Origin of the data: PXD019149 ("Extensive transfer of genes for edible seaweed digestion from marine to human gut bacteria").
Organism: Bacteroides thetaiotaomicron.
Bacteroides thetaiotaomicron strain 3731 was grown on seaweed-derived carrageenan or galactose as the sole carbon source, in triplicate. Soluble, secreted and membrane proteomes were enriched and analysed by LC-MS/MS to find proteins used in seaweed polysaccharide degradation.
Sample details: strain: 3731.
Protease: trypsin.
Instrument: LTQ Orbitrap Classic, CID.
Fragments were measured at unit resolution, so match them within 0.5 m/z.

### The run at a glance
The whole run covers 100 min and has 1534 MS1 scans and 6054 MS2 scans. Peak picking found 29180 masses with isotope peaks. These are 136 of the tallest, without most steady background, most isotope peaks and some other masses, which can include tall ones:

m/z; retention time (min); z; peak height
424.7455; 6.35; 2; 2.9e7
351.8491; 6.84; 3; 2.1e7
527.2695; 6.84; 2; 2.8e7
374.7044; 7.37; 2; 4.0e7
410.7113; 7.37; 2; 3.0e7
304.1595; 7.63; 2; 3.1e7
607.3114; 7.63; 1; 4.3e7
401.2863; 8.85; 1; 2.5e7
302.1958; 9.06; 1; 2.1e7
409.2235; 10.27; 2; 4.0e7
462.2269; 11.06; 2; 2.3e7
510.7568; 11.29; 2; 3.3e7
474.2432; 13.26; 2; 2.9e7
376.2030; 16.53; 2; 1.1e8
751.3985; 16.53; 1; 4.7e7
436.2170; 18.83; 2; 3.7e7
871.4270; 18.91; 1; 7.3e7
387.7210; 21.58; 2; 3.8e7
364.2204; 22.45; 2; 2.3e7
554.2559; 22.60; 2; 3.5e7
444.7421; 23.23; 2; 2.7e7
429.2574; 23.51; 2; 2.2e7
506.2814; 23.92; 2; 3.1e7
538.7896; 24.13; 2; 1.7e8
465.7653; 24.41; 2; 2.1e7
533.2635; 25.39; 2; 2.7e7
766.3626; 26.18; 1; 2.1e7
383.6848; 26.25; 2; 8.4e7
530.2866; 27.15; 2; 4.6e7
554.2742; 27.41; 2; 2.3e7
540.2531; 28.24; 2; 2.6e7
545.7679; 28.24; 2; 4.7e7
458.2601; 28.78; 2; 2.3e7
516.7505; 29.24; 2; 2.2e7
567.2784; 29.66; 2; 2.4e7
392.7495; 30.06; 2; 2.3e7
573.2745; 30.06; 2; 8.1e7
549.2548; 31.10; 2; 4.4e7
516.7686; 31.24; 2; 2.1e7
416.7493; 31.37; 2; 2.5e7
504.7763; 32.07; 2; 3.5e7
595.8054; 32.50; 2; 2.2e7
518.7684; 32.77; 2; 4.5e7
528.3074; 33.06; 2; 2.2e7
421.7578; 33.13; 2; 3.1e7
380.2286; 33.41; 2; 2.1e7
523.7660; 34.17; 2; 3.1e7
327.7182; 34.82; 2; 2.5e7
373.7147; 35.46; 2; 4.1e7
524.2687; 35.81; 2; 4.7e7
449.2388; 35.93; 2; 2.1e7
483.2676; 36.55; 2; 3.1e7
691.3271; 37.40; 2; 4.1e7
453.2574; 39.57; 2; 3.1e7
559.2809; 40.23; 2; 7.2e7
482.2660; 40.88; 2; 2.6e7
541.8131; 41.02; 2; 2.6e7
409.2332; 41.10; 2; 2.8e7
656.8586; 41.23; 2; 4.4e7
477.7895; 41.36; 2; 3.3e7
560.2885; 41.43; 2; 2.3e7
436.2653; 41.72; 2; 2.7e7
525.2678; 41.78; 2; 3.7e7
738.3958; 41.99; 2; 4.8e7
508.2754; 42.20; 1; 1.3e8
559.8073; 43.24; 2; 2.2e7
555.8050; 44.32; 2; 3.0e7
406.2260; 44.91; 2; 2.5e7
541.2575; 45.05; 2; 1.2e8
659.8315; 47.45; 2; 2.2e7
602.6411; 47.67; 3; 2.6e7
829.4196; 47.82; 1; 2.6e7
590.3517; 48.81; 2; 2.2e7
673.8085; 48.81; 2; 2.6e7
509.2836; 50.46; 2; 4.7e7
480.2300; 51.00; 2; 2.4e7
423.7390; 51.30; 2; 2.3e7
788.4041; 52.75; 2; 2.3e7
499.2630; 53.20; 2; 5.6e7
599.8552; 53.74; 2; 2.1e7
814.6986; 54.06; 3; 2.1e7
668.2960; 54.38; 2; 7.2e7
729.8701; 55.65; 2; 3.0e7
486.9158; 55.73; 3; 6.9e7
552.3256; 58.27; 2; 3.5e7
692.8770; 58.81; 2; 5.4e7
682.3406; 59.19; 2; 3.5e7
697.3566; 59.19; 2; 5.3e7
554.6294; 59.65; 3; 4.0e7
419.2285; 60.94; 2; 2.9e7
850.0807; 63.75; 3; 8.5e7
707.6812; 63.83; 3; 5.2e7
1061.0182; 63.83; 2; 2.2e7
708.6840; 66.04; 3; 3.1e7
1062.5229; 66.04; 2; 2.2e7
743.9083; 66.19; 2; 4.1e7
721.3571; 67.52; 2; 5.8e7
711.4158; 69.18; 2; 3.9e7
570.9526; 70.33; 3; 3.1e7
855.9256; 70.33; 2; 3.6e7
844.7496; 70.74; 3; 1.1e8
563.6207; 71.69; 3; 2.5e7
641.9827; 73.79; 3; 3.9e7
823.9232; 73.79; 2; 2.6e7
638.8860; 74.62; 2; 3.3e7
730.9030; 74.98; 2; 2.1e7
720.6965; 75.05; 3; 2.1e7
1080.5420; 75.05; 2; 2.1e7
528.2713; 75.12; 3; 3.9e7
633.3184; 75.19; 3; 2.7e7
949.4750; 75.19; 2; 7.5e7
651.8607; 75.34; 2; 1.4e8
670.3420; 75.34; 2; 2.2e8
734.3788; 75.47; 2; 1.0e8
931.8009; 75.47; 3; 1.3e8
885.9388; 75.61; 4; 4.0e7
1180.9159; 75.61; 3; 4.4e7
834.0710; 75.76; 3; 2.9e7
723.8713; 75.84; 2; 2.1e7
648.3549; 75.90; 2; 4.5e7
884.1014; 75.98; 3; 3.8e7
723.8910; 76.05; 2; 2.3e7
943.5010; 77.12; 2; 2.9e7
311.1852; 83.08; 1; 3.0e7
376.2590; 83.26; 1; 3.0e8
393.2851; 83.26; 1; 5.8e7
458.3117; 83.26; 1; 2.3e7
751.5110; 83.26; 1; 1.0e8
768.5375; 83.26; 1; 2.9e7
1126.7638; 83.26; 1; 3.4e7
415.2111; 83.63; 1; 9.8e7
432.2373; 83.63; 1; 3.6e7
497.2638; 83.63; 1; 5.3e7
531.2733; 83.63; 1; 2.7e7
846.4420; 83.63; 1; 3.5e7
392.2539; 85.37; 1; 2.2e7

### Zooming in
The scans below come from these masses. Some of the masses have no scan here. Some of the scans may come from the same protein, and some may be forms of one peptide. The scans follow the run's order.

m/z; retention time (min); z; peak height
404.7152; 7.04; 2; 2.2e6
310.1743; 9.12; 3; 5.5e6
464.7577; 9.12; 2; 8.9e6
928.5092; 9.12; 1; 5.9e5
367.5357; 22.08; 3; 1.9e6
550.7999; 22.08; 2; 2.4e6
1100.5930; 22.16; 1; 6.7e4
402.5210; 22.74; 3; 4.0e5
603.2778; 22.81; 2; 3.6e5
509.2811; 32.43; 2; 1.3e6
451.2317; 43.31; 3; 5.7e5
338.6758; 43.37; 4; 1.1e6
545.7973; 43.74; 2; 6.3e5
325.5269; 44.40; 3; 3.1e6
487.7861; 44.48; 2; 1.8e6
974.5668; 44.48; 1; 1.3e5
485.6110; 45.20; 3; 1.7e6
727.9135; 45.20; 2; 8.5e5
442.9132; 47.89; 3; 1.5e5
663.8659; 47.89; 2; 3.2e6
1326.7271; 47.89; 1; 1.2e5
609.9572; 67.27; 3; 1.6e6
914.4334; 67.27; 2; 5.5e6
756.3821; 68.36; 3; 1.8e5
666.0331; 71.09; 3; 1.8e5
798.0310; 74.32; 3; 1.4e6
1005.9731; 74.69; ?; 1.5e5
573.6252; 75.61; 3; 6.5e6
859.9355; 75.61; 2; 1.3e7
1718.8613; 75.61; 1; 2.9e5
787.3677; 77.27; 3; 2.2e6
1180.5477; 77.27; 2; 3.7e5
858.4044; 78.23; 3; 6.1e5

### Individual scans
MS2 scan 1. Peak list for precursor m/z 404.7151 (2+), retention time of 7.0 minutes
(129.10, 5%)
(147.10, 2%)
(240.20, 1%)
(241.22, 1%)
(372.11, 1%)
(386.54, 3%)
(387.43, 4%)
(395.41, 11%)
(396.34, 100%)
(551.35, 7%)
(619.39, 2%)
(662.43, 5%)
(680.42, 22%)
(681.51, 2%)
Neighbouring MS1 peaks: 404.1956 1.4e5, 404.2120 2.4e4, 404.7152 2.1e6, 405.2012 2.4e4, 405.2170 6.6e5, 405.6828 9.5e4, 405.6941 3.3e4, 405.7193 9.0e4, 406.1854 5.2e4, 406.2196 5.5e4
Assignment: KESVSMK (confident, 99%)
From: Small ribosomal subunit protein uS7 (rpsG, Q8A473)
Marked peaks: 129.10 is y1-H2O, 147.10 is y1, 240.20 is b2-H2O, 241.22 is b2-NH3, 395.41 is precursor-H2O 2+, 551.35 is y5, 680.42 is y6, 681.51 is y6 13C

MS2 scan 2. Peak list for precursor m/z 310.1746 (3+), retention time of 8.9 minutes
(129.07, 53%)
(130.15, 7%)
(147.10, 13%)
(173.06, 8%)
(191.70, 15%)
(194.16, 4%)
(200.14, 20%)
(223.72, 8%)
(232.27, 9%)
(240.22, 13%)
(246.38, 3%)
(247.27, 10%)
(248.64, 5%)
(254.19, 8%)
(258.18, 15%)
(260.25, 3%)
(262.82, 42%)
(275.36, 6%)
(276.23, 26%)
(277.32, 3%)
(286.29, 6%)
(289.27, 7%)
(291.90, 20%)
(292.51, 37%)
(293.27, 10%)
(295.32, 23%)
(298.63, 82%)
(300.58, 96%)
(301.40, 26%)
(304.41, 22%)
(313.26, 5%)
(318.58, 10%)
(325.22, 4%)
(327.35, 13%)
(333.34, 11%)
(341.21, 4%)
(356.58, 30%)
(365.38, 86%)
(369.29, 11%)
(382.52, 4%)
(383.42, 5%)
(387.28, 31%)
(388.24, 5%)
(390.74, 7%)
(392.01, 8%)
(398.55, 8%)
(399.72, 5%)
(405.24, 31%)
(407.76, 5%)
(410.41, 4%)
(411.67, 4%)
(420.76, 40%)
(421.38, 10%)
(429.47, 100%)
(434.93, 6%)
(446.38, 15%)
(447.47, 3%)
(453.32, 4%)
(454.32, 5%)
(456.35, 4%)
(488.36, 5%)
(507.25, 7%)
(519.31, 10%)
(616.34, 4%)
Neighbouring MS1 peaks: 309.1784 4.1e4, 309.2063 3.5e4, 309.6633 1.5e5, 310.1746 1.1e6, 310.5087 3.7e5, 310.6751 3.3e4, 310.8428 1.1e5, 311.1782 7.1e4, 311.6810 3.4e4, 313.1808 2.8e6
Assignment: AKLPNEEK (confident, 99%)
From: Small ribosomal subunit protein uS7 (rpsG, Q8A473)
Marked peaks: 129.07 is y1-H2O, 147.10 is y1, 200.14 is b2, 258.18 is y2-H2O, 260.25 is y4 2+, 262.82 is b5 2+, 276.23 is y2, 295.32 is b3-H2O, 304.41 is precursor-H2O 3+, 313.26 is b3, 327.35 is b6 2+, 365.38 is y6 2+, 405.24 is y3, 410.41 is b4, 429.47 is y7 2+, 519.31 is y4, 616.34 is y5

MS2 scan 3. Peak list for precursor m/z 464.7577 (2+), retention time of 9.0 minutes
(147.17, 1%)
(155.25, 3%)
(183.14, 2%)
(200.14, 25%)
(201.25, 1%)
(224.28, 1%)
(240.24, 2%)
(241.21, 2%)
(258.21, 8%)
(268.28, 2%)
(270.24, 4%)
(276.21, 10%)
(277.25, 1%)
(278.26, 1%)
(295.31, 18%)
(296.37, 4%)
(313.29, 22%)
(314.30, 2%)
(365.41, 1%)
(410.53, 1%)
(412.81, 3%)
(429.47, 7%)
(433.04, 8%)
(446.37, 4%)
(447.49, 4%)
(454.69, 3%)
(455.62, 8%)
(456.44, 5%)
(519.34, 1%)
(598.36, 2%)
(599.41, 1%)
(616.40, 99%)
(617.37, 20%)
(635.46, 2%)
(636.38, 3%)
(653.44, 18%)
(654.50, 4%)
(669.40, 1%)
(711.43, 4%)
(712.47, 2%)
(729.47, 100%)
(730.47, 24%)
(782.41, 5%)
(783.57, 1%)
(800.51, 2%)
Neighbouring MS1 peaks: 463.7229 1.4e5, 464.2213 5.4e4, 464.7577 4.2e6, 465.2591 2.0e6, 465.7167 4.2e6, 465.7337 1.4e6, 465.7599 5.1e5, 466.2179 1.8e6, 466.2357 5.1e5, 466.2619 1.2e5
The same neutral mass as scan 2, in a different charge state and at about the same time. Shared peaks include that scan's b2, b3, y1, y2, y5 and y7 2+.
Assignment: AKLPNEEK (confident, 99%)
From: Small ribosomal subunit protein uS7 (rpsG, Q8A473)
Marked peaks: 147.17 is y1, 200.14 is b2, 258.21 is y2-H2O, 276.21 is y2, 295.31 is b3-H2O, 313.29 is b3, 429.47 is y7 2+, 616.40 is y5, 617.37 is y5 13C, 636.38 is b6-NH3, 653.44 is b6, 654.50 is b6 13C, 711.43 is y6-H2O, 729.47 is y6, 730.47 is y6 13C, 782.41 is b7, 783.57 is b7 13C

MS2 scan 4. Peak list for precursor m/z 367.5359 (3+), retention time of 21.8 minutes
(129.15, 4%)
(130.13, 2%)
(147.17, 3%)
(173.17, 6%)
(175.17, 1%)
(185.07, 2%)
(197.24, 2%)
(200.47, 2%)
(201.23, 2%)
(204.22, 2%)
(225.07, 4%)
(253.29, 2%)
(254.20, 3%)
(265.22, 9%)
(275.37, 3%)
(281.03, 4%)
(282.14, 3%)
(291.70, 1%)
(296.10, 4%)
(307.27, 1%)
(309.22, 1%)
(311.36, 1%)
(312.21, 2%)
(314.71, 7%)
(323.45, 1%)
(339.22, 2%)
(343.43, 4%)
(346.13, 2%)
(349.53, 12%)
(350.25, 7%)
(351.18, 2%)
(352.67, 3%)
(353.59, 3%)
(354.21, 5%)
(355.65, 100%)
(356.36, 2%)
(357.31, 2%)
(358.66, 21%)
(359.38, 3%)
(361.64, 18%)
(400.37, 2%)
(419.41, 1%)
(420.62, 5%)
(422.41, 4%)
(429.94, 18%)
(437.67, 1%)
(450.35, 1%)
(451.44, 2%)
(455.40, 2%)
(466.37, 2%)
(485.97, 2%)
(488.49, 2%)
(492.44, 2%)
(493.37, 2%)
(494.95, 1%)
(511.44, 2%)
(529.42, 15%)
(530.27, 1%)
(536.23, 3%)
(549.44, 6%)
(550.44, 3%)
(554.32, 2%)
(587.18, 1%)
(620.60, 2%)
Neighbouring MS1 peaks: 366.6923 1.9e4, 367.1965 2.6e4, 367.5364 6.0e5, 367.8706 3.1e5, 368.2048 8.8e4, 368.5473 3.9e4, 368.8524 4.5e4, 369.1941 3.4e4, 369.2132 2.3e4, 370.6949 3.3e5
Assignment: ELETVERPK (confident, 99%)
From: Transcription elongation factor GreA (greA, Q8A4N4)
Marked peaks: 147.17 is y1, 265.22 is y4 2+, 314.71 is y5 2+, 354.21 is b3-H2O, 361.64 is precursor-H2O 3+, 429.94 is y7 2+, 529.42 is y4, 530.27 is y4 13C

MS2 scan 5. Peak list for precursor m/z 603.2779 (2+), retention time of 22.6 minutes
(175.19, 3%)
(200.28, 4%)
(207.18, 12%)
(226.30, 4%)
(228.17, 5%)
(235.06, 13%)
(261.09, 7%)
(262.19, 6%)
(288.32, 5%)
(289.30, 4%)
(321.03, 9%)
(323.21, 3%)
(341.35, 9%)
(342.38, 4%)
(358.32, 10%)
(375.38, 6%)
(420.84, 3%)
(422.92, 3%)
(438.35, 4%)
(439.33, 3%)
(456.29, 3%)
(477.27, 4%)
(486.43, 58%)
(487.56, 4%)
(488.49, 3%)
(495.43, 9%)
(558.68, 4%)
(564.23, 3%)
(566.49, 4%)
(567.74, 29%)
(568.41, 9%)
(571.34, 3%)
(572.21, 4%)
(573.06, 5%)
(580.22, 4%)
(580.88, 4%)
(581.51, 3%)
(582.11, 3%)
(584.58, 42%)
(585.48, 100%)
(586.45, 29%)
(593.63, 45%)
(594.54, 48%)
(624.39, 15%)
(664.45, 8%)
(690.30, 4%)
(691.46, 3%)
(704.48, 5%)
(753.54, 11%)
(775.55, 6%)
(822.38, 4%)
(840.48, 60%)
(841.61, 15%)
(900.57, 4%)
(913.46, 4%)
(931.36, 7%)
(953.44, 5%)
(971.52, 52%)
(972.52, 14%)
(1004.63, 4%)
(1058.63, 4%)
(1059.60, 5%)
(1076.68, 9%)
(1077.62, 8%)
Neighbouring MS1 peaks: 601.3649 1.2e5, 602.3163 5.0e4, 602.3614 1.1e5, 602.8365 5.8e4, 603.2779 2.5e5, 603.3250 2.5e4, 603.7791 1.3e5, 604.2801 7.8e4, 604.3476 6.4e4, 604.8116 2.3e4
Assignment: AYMSEEGYKK (confident, 99%)
From: Transcription elongation factor GreA (greA, Q8A4N4)
Marked peaks: 207.18 is a2, 235.06 is b2, 420.84 is y7 2+, 438.35 is y3, 486.43 is y8 2+, 495.43 is y4, 564.23 is b5-H2O, 567.74 is y9 2+, 594.54 is precursor-H2O 2+, 624.39 is y5, 753.54 is y6, 822.38 is y7-H2O, 840.48 is y7, 841.61 is y7 13C, 913.46 is b8-H2O, 931.36 is b8, 953.44 is y8-H2O, 971.52 is y8, 972.52 is y8 13C, 1059.60 is b9

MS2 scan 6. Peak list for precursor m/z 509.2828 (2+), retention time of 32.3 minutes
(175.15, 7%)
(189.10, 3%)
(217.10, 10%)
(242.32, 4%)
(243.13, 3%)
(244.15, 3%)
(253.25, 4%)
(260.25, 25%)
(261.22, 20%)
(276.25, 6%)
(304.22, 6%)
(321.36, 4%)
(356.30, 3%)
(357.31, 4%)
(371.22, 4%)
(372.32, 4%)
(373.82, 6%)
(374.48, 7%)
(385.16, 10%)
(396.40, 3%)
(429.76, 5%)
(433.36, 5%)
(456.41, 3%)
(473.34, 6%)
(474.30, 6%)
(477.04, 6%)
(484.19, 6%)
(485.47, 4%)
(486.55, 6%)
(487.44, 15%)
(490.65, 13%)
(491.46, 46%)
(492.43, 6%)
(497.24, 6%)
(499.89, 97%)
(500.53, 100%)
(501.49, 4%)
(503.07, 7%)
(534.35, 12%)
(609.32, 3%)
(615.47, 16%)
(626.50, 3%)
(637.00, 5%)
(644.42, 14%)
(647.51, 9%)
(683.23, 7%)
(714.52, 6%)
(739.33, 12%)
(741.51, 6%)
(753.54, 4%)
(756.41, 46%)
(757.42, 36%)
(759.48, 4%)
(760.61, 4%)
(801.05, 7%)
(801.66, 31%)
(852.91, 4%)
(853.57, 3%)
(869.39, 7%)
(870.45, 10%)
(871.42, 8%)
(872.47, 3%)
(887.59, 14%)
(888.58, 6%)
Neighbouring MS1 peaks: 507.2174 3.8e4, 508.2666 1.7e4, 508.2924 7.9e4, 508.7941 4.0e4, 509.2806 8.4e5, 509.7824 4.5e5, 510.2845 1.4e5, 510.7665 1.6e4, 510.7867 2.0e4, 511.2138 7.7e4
Assignment: TDSVQILNK (confident, 99%)
From: Transcription elongation factor GreA (greA, Q8A4N4)
Marked peaks: 189.10 is a2, 217.10 is b2, 276.25 is a3, 304.22 is b3, 356.30 is y3-H2O, 357.31 is y3-NH3, 374.48 is y3, 385.16 is b4-H2O, 487.44 is y4, 500.53 is precursor-H2O 2+, 615.47 is y5, 626.50 is b6-H2O, 644.42 is b6, 714.52 is y6, 739.33 is b7-H2O, 801.66 is y7, 853.57 is b8-H2O

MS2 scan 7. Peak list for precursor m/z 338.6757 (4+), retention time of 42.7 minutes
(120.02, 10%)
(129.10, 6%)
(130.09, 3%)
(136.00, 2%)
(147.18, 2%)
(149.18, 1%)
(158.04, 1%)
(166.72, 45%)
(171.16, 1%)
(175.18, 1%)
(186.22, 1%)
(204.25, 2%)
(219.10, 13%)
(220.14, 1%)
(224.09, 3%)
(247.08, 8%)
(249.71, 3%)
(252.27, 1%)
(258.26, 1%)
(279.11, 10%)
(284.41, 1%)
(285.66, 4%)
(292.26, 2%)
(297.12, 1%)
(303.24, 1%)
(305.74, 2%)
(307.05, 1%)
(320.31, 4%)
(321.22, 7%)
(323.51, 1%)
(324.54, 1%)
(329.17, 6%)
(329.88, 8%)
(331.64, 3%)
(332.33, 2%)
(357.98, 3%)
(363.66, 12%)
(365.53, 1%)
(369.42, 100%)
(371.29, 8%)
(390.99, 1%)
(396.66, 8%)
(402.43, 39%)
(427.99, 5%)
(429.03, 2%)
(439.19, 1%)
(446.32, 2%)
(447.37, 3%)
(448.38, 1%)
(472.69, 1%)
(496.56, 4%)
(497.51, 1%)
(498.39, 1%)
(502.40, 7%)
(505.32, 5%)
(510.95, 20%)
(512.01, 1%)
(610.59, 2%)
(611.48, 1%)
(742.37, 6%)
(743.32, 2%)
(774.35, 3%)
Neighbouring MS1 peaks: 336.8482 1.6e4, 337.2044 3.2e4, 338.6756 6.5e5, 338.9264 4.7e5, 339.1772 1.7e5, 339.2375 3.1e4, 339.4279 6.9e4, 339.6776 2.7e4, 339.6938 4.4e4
Assignment: FVNHLMYDGKK (confident, 99%)
From: Small ribosomal subunit protein uS7 (rpsG, Q8A473)
Marked peaks: 120.02 is immonium F, 147.18 is y1, 166.72 is y3 2+, 219.10 is a2, 224.09 is y4 2+, 247.08 is b2, 249.71 is b4 2+, 305.74 is y5 2+, 369.42 is y9 3+, 371.29 is y6 2+, 402.43 is y10 3+, 427.99 is y7 2+, 447.37 is y4, 448.38 is y4 13C, 510.95 is b8 2+, 742.37 is b6, 743.32 is b6 13C

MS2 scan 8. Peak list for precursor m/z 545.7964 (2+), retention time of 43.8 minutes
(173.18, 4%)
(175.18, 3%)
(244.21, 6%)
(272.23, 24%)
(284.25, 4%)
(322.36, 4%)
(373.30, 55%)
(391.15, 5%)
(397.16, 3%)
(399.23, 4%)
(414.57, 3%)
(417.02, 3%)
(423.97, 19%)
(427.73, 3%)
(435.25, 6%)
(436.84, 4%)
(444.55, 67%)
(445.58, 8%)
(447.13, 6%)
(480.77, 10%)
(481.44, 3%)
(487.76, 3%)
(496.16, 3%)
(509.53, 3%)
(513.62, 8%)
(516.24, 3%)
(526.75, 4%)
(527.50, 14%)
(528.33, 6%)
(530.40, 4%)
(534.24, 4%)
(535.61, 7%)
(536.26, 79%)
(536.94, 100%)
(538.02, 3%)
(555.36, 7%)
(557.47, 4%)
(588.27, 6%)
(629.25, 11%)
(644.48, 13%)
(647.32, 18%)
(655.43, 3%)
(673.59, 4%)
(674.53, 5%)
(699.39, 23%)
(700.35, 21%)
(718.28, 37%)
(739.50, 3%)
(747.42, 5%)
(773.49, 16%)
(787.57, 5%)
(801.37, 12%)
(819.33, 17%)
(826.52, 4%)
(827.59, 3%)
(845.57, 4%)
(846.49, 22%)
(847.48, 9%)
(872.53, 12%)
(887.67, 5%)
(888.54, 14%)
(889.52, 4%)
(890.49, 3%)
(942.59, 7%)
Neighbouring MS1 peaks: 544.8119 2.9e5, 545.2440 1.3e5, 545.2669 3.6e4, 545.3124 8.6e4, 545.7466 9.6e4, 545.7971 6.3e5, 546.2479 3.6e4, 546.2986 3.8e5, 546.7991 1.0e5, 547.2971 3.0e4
Assignment: AFVESIATPR (confident, 99%)
From: 6-phosphogluconate dehydrogenase, decarboxylating (gnd, A0A6I0SME6)
Marked peaks: 175.18 is y1, 272.23 is y2, 373.30 is y3, 444.55 is y4, 445.58 is y4 13C, 447.13 is b4, 516.24 is b5-H2O, 534.24 is b5, 536.94 is precursor-H2O 2+, 557.47 is y5, 629.25 is b6-H2O, 644.48 is y6, 647.32 is b6, 718.28 is b7, 773.49 is y7, 801.37 is b8-H2O, 819.33 is b8, 872.53 is y8, 888.54 is a9

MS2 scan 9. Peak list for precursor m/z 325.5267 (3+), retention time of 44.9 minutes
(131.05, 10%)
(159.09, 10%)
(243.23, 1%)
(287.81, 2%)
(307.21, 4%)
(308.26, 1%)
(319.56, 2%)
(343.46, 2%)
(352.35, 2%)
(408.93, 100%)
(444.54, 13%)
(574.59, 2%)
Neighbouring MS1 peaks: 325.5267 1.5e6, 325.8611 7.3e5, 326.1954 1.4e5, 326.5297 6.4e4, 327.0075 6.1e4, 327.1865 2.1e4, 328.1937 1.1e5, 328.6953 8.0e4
Assignment: SALEIWKK (confident, 99%)
From: Small ribosomal subunit protein uS7 (rpsG, Q8A473)
Marked peaks: 131.05 is a2, 287.81 is y4 2+, 343.46 is y5-H2O 2+, 408.93 is y6 2+, 444.54 is y7 2+

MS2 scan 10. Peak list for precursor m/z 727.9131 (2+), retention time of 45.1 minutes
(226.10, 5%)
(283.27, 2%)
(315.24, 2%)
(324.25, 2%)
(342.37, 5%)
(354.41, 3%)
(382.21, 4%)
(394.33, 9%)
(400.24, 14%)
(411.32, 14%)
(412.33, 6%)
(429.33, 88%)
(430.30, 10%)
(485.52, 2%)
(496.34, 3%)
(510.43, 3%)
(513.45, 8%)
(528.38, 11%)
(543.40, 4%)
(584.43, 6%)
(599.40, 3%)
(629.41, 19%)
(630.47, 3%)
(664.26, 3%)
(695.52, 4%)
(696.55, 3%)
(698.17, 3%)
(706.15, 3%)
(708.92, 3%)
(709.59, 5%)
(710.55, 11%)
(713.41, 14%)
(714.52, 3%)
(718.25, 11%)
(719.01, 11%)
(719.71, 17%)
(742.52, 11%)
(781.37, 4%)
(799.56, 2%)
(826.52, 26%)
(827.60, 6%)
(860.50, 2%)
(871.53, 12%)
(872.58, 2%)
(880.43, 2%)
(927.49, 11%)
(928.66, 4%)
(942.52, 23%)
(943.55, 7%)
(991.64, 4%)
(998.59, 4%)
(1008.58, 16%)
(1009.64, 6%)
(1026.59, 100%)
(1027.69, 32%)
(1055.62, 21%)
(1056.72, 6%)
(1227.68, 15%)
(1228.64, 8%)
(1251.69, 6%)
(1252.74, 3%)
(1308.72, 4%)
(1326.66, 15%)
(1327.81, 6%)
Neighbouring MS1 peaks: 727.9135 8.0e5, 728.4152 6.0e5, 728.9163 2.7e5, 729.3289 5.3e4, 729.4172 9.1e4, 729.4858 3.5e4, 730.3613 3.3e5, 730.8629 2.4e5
Assignment: KVGDIAEITVPQGK (confident, 99%)
From: Transcription elongation factor GreA (greA, Q8A4N4)
Marked peaks: 315.24 is y3-NH3, 382.21 is b4-H2O, 400.24 is b4, 411.32 is y4-H2O, 429.33 is y4, 430.30 is y4 13C, 496.34 is b5-NH3, 513.45 is b5, 528.38 is y5, 584.43 is b6, 629.41 is y6, 630.47 is y6 13C, 695.52 is b7-H2O, 713.41 is b7, 714.52 is b7 13C, 719.01 is precursor-H2O 2+, 719.71 is precursor-NH3 2+, 742.52 is y7, 826.52 is b8, 827.60 is b8 13C, 871.53 is y8, 872.58 is y8 13C, 927.49 is b9, 928.66 is b9 13C, 942.52 is y9, 943.55 is y9 13C, 998.59 is a10, 1008.58 is b10-H2O, 1026.59 is b10, 1027.69 is b10 13C, 1055.62 is y10, 1056.72 is y10 13C, 1227.68 is y12, 1228.64 is y12 13C, 1251.69 is b12, 1252.74 is b12 13C, 1326.66 is y13, 1327.81 is y13 13C

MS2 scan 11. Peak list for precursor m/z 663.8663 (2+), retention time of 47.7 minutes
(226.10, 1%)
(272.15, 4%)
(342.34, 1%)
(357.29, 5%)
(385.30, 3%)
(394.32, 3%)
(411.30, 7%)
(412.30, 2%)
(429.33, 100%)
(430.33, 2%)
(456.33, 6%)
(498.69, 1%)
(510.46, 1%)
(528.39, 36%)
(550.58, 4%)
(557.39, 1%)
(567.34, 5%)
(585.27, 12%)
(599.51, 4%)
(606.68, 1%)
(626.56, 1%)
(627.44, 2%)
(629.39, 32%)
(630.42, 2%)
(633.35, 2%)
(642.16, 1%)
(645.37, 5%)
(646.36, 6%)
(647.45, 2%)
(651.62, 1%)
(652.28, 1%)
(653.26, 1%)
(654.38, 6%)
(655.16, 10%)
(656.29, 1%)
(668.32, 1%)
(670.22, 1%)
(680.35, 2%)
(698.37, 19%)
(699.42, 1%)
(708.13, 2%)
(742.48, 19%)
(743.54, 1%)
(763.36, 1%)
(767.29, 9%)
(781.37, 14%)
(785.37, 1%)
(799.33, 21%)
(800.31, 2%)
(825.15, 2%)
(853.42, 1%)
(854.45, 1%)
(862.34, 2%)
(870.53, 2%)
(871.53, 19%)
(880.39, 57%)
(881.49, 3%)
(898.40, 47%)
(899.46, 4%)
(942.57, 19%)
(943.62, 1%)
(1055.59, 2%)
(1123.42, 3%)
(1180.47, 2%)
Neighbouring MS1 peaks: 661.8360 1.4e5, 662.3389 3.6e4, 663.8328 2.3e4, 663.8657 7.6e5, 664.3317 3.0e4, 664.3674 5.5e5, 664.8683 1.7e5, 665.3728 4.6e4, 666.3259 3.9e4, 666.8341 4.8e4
Against scan 10, this peptide measures about 128.09 Da lighter. Shared peaks include scan 10's y4, y5, y6, y7, y8 and y9. Moved by the same mass: scan 10's b4 to 272.15 (b3 here), b5 to 385.30 (b4 here), b6 to 456.33 (b5 here), b7 to 585.27 (b6 here), b8 to 698.37 (b7 here).
Assignment: VGDIAEITVPQGK (confident, 99%)
From: Transcription elongation factor GreA (greA, Q8A4N4)
Marked peaks: 272.15 is b3, 357.29 is a4, 385.30 is b4, 411.30 is y4-H2O, 429.33 is y4, 430.33 is y4 13C, 456.33 is b5, 528.39 is y5, 567.34 is b6-H2O, 585.27 is b6, 629.39 is y6, 630.42 is y6 13C, 655.16 is precursor-H2O 2+, 680.35 is b7-H2O, 698.37 is b7, 699.42 is b7 13C, 742.48 is y7, 743.54 is y7 13C, 781.37 is b8-H2O, 799.33 is b8, 800.31 is b8 13C, 871.53 is y8, 898.40 is b9, 899.46 is b9 13C, 942.57 is y9, 943.62 is y9 13C

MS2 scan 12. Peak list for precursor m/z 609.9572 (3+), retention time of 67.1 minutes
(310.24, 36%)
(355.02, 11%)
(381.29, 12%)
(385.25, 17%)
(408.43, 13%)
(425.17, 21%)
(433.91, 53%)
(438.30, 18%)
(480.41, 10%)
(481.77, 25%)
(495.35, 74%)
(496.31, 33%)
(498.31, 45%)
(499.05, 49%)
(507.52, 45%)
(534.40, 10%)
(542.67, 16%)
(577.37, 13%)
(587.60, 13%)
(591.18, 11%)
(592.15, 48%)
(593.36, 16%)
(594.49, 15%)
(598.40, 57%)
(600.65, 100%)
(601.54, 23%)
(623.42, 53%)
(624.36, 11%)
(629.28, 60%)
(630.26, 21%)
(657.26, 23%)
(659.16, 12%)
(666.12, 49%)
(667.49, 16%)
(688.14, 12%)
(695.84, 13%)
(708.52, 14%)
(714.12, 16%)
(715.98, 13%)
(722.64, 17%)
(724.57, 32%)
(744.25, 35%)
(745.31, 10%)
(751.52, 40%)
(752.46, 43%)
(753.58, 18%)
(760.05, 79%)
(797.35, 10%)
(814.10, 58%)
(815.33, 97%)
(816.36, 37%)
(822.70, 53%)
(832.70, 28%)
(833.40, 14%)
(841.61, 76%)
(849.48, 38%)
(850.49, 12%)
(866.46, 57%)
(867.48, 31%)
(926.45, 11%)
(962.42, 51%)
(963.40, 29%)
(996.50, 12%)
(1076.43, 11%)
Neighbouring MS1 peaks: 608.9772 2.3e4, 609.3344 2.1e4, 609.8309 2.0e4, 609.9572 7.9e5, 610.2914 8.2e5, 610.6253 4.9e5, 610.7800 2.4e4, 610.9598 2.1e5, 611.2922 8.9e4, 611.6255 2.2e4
Assignment: LAAEIMDAFNEQGGAYK (confident, 99%)
From: Small ribosomal subunit protein uS7 (rpsG, Q8A473)
Marked peaks: 310.24 is y2, 381.29 is y3, 385.25 is b4, 408.43 is b8 2+, 433.91 is y8 2+, 438.30 is y4, 480.41 is b5-H2O, 481.77 is b9 2+, 495.35 is y5, 496.31 is y5 13C, 498.31 is b5, 507.52 is y9 2+, 542.67 is y10 2+, 600.65 is y11 2+, 623.42 is y6, 624.36 is y6 13C, 629.28 is b6, 630.26 is b6 13C, 666.12 is y12 2+, 667.49 is b12 2+, 695.84 is b13 2+, 722.64 is y13 2+, 724.57 is b14 2+, 744.25 is b7, 745.31 is b7 13C, 752.46 is y7, 753.58 is y7 13C, 760.05 is b15 2+, 815.33 is b8, 816.36 is b8 13C, 822.70 is y15 2+, 841.61 is b16 2+, 866.46 is y8, 867.48 is y8 13C, 962.42 is b9, 963.40 is b9 13C, 1076.43 is b10

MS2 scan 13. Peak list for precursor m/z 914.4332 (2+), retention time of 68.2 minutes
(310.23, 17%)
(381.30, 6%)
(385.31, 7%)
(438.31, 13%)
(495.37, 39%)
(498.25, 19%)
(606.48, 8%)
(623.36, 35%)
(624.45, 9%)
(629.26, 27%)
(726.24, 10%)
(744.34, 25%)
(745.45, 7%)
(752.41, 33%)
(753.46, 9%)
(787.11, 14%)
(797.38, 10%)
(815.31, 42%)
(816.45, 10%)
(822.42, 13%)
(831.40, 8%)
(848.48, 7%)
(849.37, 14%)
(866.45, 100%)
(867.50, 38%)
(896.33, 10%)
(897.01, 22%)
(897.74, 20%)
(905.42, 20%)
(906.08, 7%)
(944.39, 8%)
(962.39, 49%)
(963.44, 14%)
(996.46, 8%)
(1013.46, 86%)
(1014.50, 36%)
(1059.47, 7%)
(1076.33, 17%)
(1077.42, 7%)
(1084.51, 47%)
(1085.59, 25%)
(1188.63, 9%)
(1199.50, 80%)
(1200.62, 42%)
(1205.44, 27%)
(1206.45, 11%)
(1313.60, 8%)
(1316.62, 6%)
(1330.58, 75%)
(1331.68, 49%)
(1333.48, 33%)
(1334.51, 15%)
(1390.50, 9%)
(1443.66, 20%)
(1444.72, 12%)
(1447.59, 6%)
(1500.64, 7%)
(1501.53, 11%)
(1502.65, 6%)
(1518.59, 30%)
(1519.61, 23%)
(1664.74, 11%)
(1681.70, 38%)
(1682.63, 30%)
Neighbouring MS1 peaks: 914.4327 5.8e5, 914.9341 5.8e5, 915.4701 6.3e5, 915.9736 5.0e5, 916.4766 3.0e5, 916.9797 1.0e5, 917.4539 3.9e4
Same neutral mass as scan 12, at another charge. The peaks in common include scan 12's y2, y3, y4, y5, y6, y7, y8 and y15 2+.
Assignment: LAAEIMDAFNEQGGAYK (confident, 99%)
From: Small ribosomal subunit protein uS7 (rpsG, Q8A473)
Marked peaks: 310.23 is y2, 381.30 is y3, 385.31 is b4, 438.31 is y4, 495.37 is y5, 498.25 is b5, 606.48 is y6-NH3, 623.36 is y6, 624.45 is y6 13C, 629.26 is b6, 726.24 is b7-H2O, 744.34 is b7, 745.45 is b7 13C, 752.41 is y7, 753.46 is y7 13C, 787.11 is y14 2+, 797.38 is b8-H2O, 815.31 is b8, 816.45 is b8 13C, 822.42 is y15 2+, 848.48 is y8-H2O, 866.45 is y8, 867.50 is y8 13C, 905.42 is precursor-H2O 2+, 944.39 is b9-H2O, 962.39 is b9, 963.44 is b9 13C, 996.46 is y9-NH3, 1013.46 is y9, 1014.50 is y9 13C, 1059.47 is b10-NH3, 1076.33 is b10, 1077.42 is b10 13C, 1084.51 is y10, 1085.59 is y10 13C, 1188.63 is b11-NH3, 1199.50 is y11, 1200.62 is y11 13C, 1205.44 is b11, 1206.45 is b11 13C, 1313.60 is y12-NH3, 1316.62 is b12-NH3, 1330.58 is y12, 1331.68 is y12 13C, 1333.48 is b12, 1334.51 is b12 13C, 1390.50 is b13, 1443.66 is y13, 1444.72 is y13 13C, 1447.59 is b14, 1500.64 is b15-H2O, 1501.53 is b15-NH3, 1502.65 is b15-NH3 13C, 1518.59 is b15, 1519.61 is b15 13C, 1664.74 is b16-NH3, 1681.70 is b16, 1682.63 is b16 13C

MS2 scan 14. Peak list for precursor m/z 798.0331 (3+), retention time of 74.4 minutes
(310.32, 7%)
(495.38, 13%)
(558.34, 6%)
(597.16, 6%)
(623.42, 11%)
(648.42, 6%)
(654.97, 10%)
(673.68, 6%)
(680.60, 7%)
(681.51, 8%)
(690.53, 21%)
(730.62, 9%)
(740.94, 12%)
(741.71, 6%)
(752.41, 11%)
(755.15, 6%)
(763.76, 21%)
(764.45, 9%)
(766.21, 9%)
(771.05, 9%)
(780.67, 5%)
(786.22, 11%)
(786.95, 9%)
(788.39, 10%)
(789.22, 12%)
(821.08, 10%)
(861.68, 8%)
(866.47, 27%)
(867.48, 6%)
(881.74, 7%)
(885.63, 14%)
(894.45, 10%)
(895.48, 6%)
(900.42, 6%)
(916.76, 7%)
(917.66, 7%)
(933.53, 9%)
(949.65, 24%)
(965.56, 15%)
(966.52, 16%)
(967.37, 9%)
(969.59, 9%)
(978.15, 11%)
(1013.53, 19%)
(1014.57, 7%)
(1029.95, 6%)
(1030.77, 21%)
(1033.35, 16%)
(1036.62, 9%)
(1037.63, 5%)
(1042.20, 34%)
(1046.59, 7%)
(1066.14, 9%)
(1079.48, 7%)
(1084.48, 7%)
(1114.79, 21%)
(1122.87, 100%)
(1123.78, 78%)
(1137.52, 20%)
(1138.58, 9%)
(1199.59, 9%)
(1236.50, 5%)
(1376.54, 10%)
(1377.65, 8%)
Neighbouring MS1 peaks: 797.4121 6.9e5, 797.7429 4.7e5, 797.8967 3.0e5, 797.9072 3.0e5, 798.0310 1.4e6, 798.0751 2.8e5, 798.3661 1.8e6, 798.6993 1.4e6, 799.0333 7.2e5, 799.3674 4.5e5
Compared with scan 13, this peptide measures about 564.23 Da heavier. Shared peaks include scan 13's y2, y5, y6, y7, y8, y9, y10 and y11.
Assignment: SM(ox)ADKLAAEIM(ox)DAFNEQGGAYK (confident, 99%)
From: Small ribosomal subunit protein uS7 (rpsG, Q8A473)
Marked peaks: 310.32 is y2, 495.38 is y5, 623.42 is y6, 654.97 is b12 2+, 681.51 is b13-H2O 2+, 690.53 is b13 2+, 730.62 is y13 2+, 752.41 is y7, 821.08 is b15 2+, 866.47 is y8, 867.48 is y8 13C, 885.63 is b16 2+, 933.53 is b9, 949.65 is b17 2+, 978.15 is b18 2+, 1013.53 is y9, 1014.57 is y9 13C, 1042.20 is b20 2+, 1046.59 is b10, 1079.48 is y20 2+, 1084.48 is y10, 1199.59 is y11

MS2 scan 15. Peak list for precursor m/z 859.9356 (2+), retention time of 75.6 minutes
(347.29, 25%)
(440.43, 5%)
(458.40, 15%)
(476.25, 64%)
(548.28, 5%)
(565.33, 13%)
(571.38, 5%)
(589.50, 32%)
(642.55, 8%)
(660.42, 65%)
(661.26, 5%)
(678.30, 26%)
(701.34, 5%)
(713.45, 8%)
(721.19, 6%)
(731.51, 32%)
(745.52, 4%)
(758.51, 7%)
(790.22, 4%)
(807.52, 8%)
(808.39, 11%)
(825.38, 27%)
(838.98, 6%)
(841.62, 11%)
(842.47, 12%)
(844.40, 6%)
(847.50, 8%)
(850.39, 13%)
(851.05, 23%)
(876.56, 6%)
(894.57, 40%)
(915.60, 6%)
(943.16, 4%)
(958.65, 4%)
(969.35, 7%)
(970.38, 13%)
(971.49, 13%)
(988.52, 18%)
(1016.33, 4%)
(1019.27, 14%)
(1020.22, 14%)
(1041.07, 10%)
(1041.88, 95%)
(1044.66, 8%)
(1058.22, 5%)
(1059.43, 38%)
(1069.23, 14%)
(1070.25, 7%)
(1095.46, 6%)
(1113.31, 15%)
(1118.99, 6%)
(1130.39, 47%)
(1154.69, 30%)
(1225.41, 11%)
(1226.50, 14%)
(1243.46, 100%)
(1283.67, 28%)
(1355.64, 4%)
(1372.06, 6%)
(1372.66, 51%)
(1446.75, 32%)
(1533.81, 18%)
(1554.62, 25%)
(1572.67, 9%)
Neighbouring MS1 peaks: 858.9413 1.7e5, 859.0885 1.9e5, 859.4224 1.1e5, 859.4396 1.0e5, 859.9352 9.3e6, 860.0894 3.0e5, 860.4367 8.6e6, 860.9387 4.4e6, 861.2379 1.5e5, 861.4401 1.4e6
Assignment: NASYEIFYAALETVK (confident, 99%)
From: Small ribosomal subunit protein uS7 (rpsG, Q8A473)
Marked peaks: 347.29 is y3, 476.25 is y4, 548.28 is b5-NH3, 565.33 is b5, 571.38 is y5-H2O, 589.50 is y5, 660.42 is y6, 678.30 is b6, 713.45 is y7-H2O, 731.51 is y7, 758.51 is y13-H2O 2+, 807.52 is b7-H2O, 808.39 is b7-NH3, 825.38 is b7, 851.05 is precursor-H2O 2+, 876.56 is y8-H2O, 894.57 is y8, 970.38 is b8-H2O, 988.52 is b8, 1059.43 is b9, 1130.39 is b10, 1154.69 is y10, 1226.50 is b11-NH3, 1283.67 is y11, 1355.64 is b12-NH3, 1372.66 is b12, 1446.75 is y12, 1533.81 is y13, 1572.67 is b14

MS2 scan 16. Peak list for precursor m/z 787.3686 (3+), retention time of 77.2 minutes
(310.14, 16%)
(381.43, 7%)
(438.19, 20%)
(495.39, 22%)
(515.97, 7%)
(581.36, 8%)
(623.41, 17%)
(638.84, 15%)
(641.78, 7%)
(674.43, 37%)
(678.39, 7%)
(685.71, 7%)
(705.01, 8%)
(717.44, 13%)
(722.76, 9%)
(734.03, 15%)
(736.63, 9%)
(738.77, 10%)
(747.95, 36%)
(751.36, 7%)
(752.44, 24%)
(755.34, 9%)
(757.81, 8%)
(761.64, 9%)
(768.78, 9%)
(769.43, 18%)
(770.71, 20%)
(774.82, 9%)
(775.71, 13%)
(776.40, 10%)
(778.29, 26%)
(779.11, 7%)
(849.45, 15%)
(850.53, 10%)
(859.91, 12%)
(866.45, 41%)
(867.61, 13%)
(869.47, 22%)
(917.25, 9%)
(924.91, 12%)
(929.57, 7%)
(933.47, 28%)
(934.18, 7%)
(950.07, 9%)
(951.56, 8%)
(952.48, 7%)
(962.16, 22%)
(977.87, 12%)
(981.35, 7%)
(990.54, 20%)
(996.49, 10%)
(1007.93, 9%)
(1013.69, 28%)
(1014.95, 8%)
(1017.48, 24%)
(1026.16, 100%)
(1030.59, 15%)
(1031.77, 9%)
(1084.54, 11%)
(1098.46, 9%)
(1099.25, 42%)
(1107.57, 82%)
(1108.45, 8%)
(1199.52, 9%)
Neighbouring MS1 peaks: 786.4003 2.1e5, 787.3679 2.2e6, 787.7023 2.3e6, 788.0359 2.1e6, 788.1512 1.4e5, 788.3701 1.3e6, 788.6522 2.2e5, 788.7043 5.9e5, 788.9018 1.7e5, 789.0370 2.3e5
Relative to scan 14, this peptide measures about 31.99 Da lighter. Shared peaks include that scan's y2, y5, y6, y7, y8, y10 and y11. Moved by the same mass, divided by the ion's charge: scan 14's b12 2+ to 638.84, b13 2+ to 674.43, b16 2+ to 869.47, b17 2+ to 933.47, b18 2+ to 962.16.
Assignment: SMADKLAAEIMDAFNEQGGAYK (confident, 99%)
From: Small ribosomal subunit protein uS7 (rpsG, Q8A473)
Marked peaks: 310.14 is y2, 381.43 is y3, 438.19 is y4, 495.39 is y5, 515.97 is b10 2+, 581.36 is b11 2+, 623.41 is y6, 638.84 is b12 2+, 674.43 is b13 2+, 717.44 is b7, 747.95 is b14 2+, 752.44 is y7, 866.45 is y8, 867.61 is y8 13C, 869.47 is b16 2+, 933.47 is b17 2+, 962.16 is b18 2+, 990.54 is b19 2+, 996.49 is y9-NH3, 1026.16 is b20 2+, 1030.59 is b10, 1031.77 is b10 13C, 1084.54 is y10, 1107.57 is b21 2+, 1199.52 is y11

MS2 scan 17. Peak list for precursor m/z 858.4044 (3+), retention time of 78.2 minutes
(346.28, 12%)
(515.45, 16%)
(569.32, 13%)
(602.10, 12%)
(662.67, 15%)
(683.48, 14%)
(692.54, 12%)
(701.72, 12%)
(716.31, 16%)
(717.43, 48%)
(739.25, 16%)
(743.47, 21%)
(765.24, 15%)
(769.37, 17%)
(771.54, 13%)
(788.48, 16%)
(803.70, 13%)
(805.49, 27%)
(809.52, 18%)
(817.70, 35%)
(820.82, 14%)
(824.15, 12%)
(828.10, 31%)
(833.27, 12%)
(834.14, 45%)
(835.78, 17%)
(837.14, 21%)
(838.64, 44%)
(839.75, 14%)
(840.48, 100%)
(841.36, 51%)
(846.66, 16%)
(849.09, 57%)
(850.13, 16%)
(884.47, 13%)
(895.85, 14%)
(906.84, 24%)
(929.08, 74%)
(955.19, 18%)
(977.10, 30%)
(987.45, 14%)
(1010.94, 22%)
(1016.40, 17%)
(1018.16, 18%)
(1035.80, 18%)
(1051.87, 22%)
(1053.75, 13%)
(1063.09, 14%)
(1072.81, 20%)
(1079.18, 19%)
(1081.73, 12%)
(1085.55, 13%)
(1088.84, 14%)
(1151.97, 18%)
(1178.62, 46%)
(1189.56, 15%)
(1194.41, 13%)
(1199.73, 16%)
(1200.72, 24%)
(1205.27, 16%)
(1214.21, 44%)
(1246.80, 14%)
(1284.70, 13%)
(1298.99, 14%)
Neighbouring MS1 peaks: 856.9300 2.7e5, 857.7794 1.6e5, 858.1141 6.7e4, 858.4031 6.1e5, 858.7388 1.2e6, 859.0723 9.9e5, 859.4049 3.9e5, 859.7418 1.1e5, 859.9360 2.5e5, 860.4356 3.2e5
Assignment: no peptide assigned

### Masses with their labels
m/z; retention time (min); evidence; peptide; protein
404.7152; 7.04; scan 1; KESVSMK; rpsG
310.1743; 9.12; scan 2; AKLPNEEK; rpsG
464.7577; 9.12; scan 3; AKLPNEEK; rpsG
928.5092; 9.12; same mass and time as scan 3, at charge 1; AKLPNEEK; rpsG
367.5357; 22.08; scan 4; ELETVERPK; greA
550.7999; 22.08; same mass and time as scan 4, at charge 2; ELETVERPK; greA
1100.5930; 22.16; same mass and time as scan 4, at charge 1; ELETVERPK; greA
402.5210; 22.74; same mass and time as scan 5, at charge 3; AYMSEEGYKK; greA
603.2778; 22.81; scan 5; AYMSEEGYKK; greA
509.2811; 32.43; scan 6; TDSVQILNK; greA
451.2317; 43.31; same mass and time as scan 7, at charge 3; FVNHLMYDGKK; rpsG
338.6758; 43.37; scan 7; FVNHLMYDGKK; rpsG
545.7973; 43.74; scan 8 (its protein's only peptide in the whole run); AFVESIATPR; gnd (rests on one peptide)
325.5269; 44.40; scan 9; SALEIWKK; rpsG
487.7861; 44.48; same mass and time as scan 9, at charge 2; SALEIWKK; rpsG
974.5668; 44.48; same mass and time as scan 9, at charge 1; SALEIWKK; rpsG
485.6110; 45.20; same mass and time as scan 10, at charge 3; KVGDIAEITVPQGK; greA
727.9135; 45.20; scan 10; KVGDIAEITVPQGK; greA
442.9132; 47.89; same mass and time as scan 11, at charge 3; VGDIAEITVPQGK; greA
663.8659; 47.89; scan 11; VGDIAEITVPQGK; greA
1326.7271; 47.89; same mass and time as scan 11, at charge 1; VGDIAEITVPQGK; greA
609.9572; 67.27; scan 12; LAAEIMDAFNEQGGAYK; rpsG
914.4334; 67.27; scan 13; LAAEIMDAFNEQGGAYK; rpsG
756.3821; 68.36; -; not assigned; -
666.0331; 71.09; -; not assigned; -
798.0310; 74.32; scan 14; SM(ox)ADKLAAEIM(ox)DAFNEQGGAYK; rpsG
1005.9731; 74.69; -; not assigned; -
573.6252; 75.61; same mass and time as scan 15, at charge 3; NASYEIFYAALETVK; rpsG
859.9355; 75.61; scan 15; NASYEIFYAALETVK; rpsG
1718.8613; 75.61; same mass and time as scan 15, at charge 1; NASYEIFYAALETVK; rpsG
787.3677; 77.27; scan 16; SMADKLAAEIMDAFNEQGGAYK; rpsG
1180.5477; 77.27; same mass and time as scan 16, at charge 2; SMADKLAAEIMDAFNEQGGAYK; rpsG
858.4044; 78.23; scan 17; not assigned; -

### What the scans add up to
- Scans 1, 2, 3, 7, 9, 12, 13, 14, 15 and 16: 7 peptides of Small ribosomal subunit protein uS7 (rpsG, Q8A473). These scans cover residues 25-66, 98-104 and 117-138 of its 158 residues.
- Scans 4, 5, 6, 10 and 11: 5 peptides of Transcription elongation factor GreA (greA, Q8A4N4). These scans cover residues 2-11, 18-26, 80-88 and 131-144 of its 154 residues.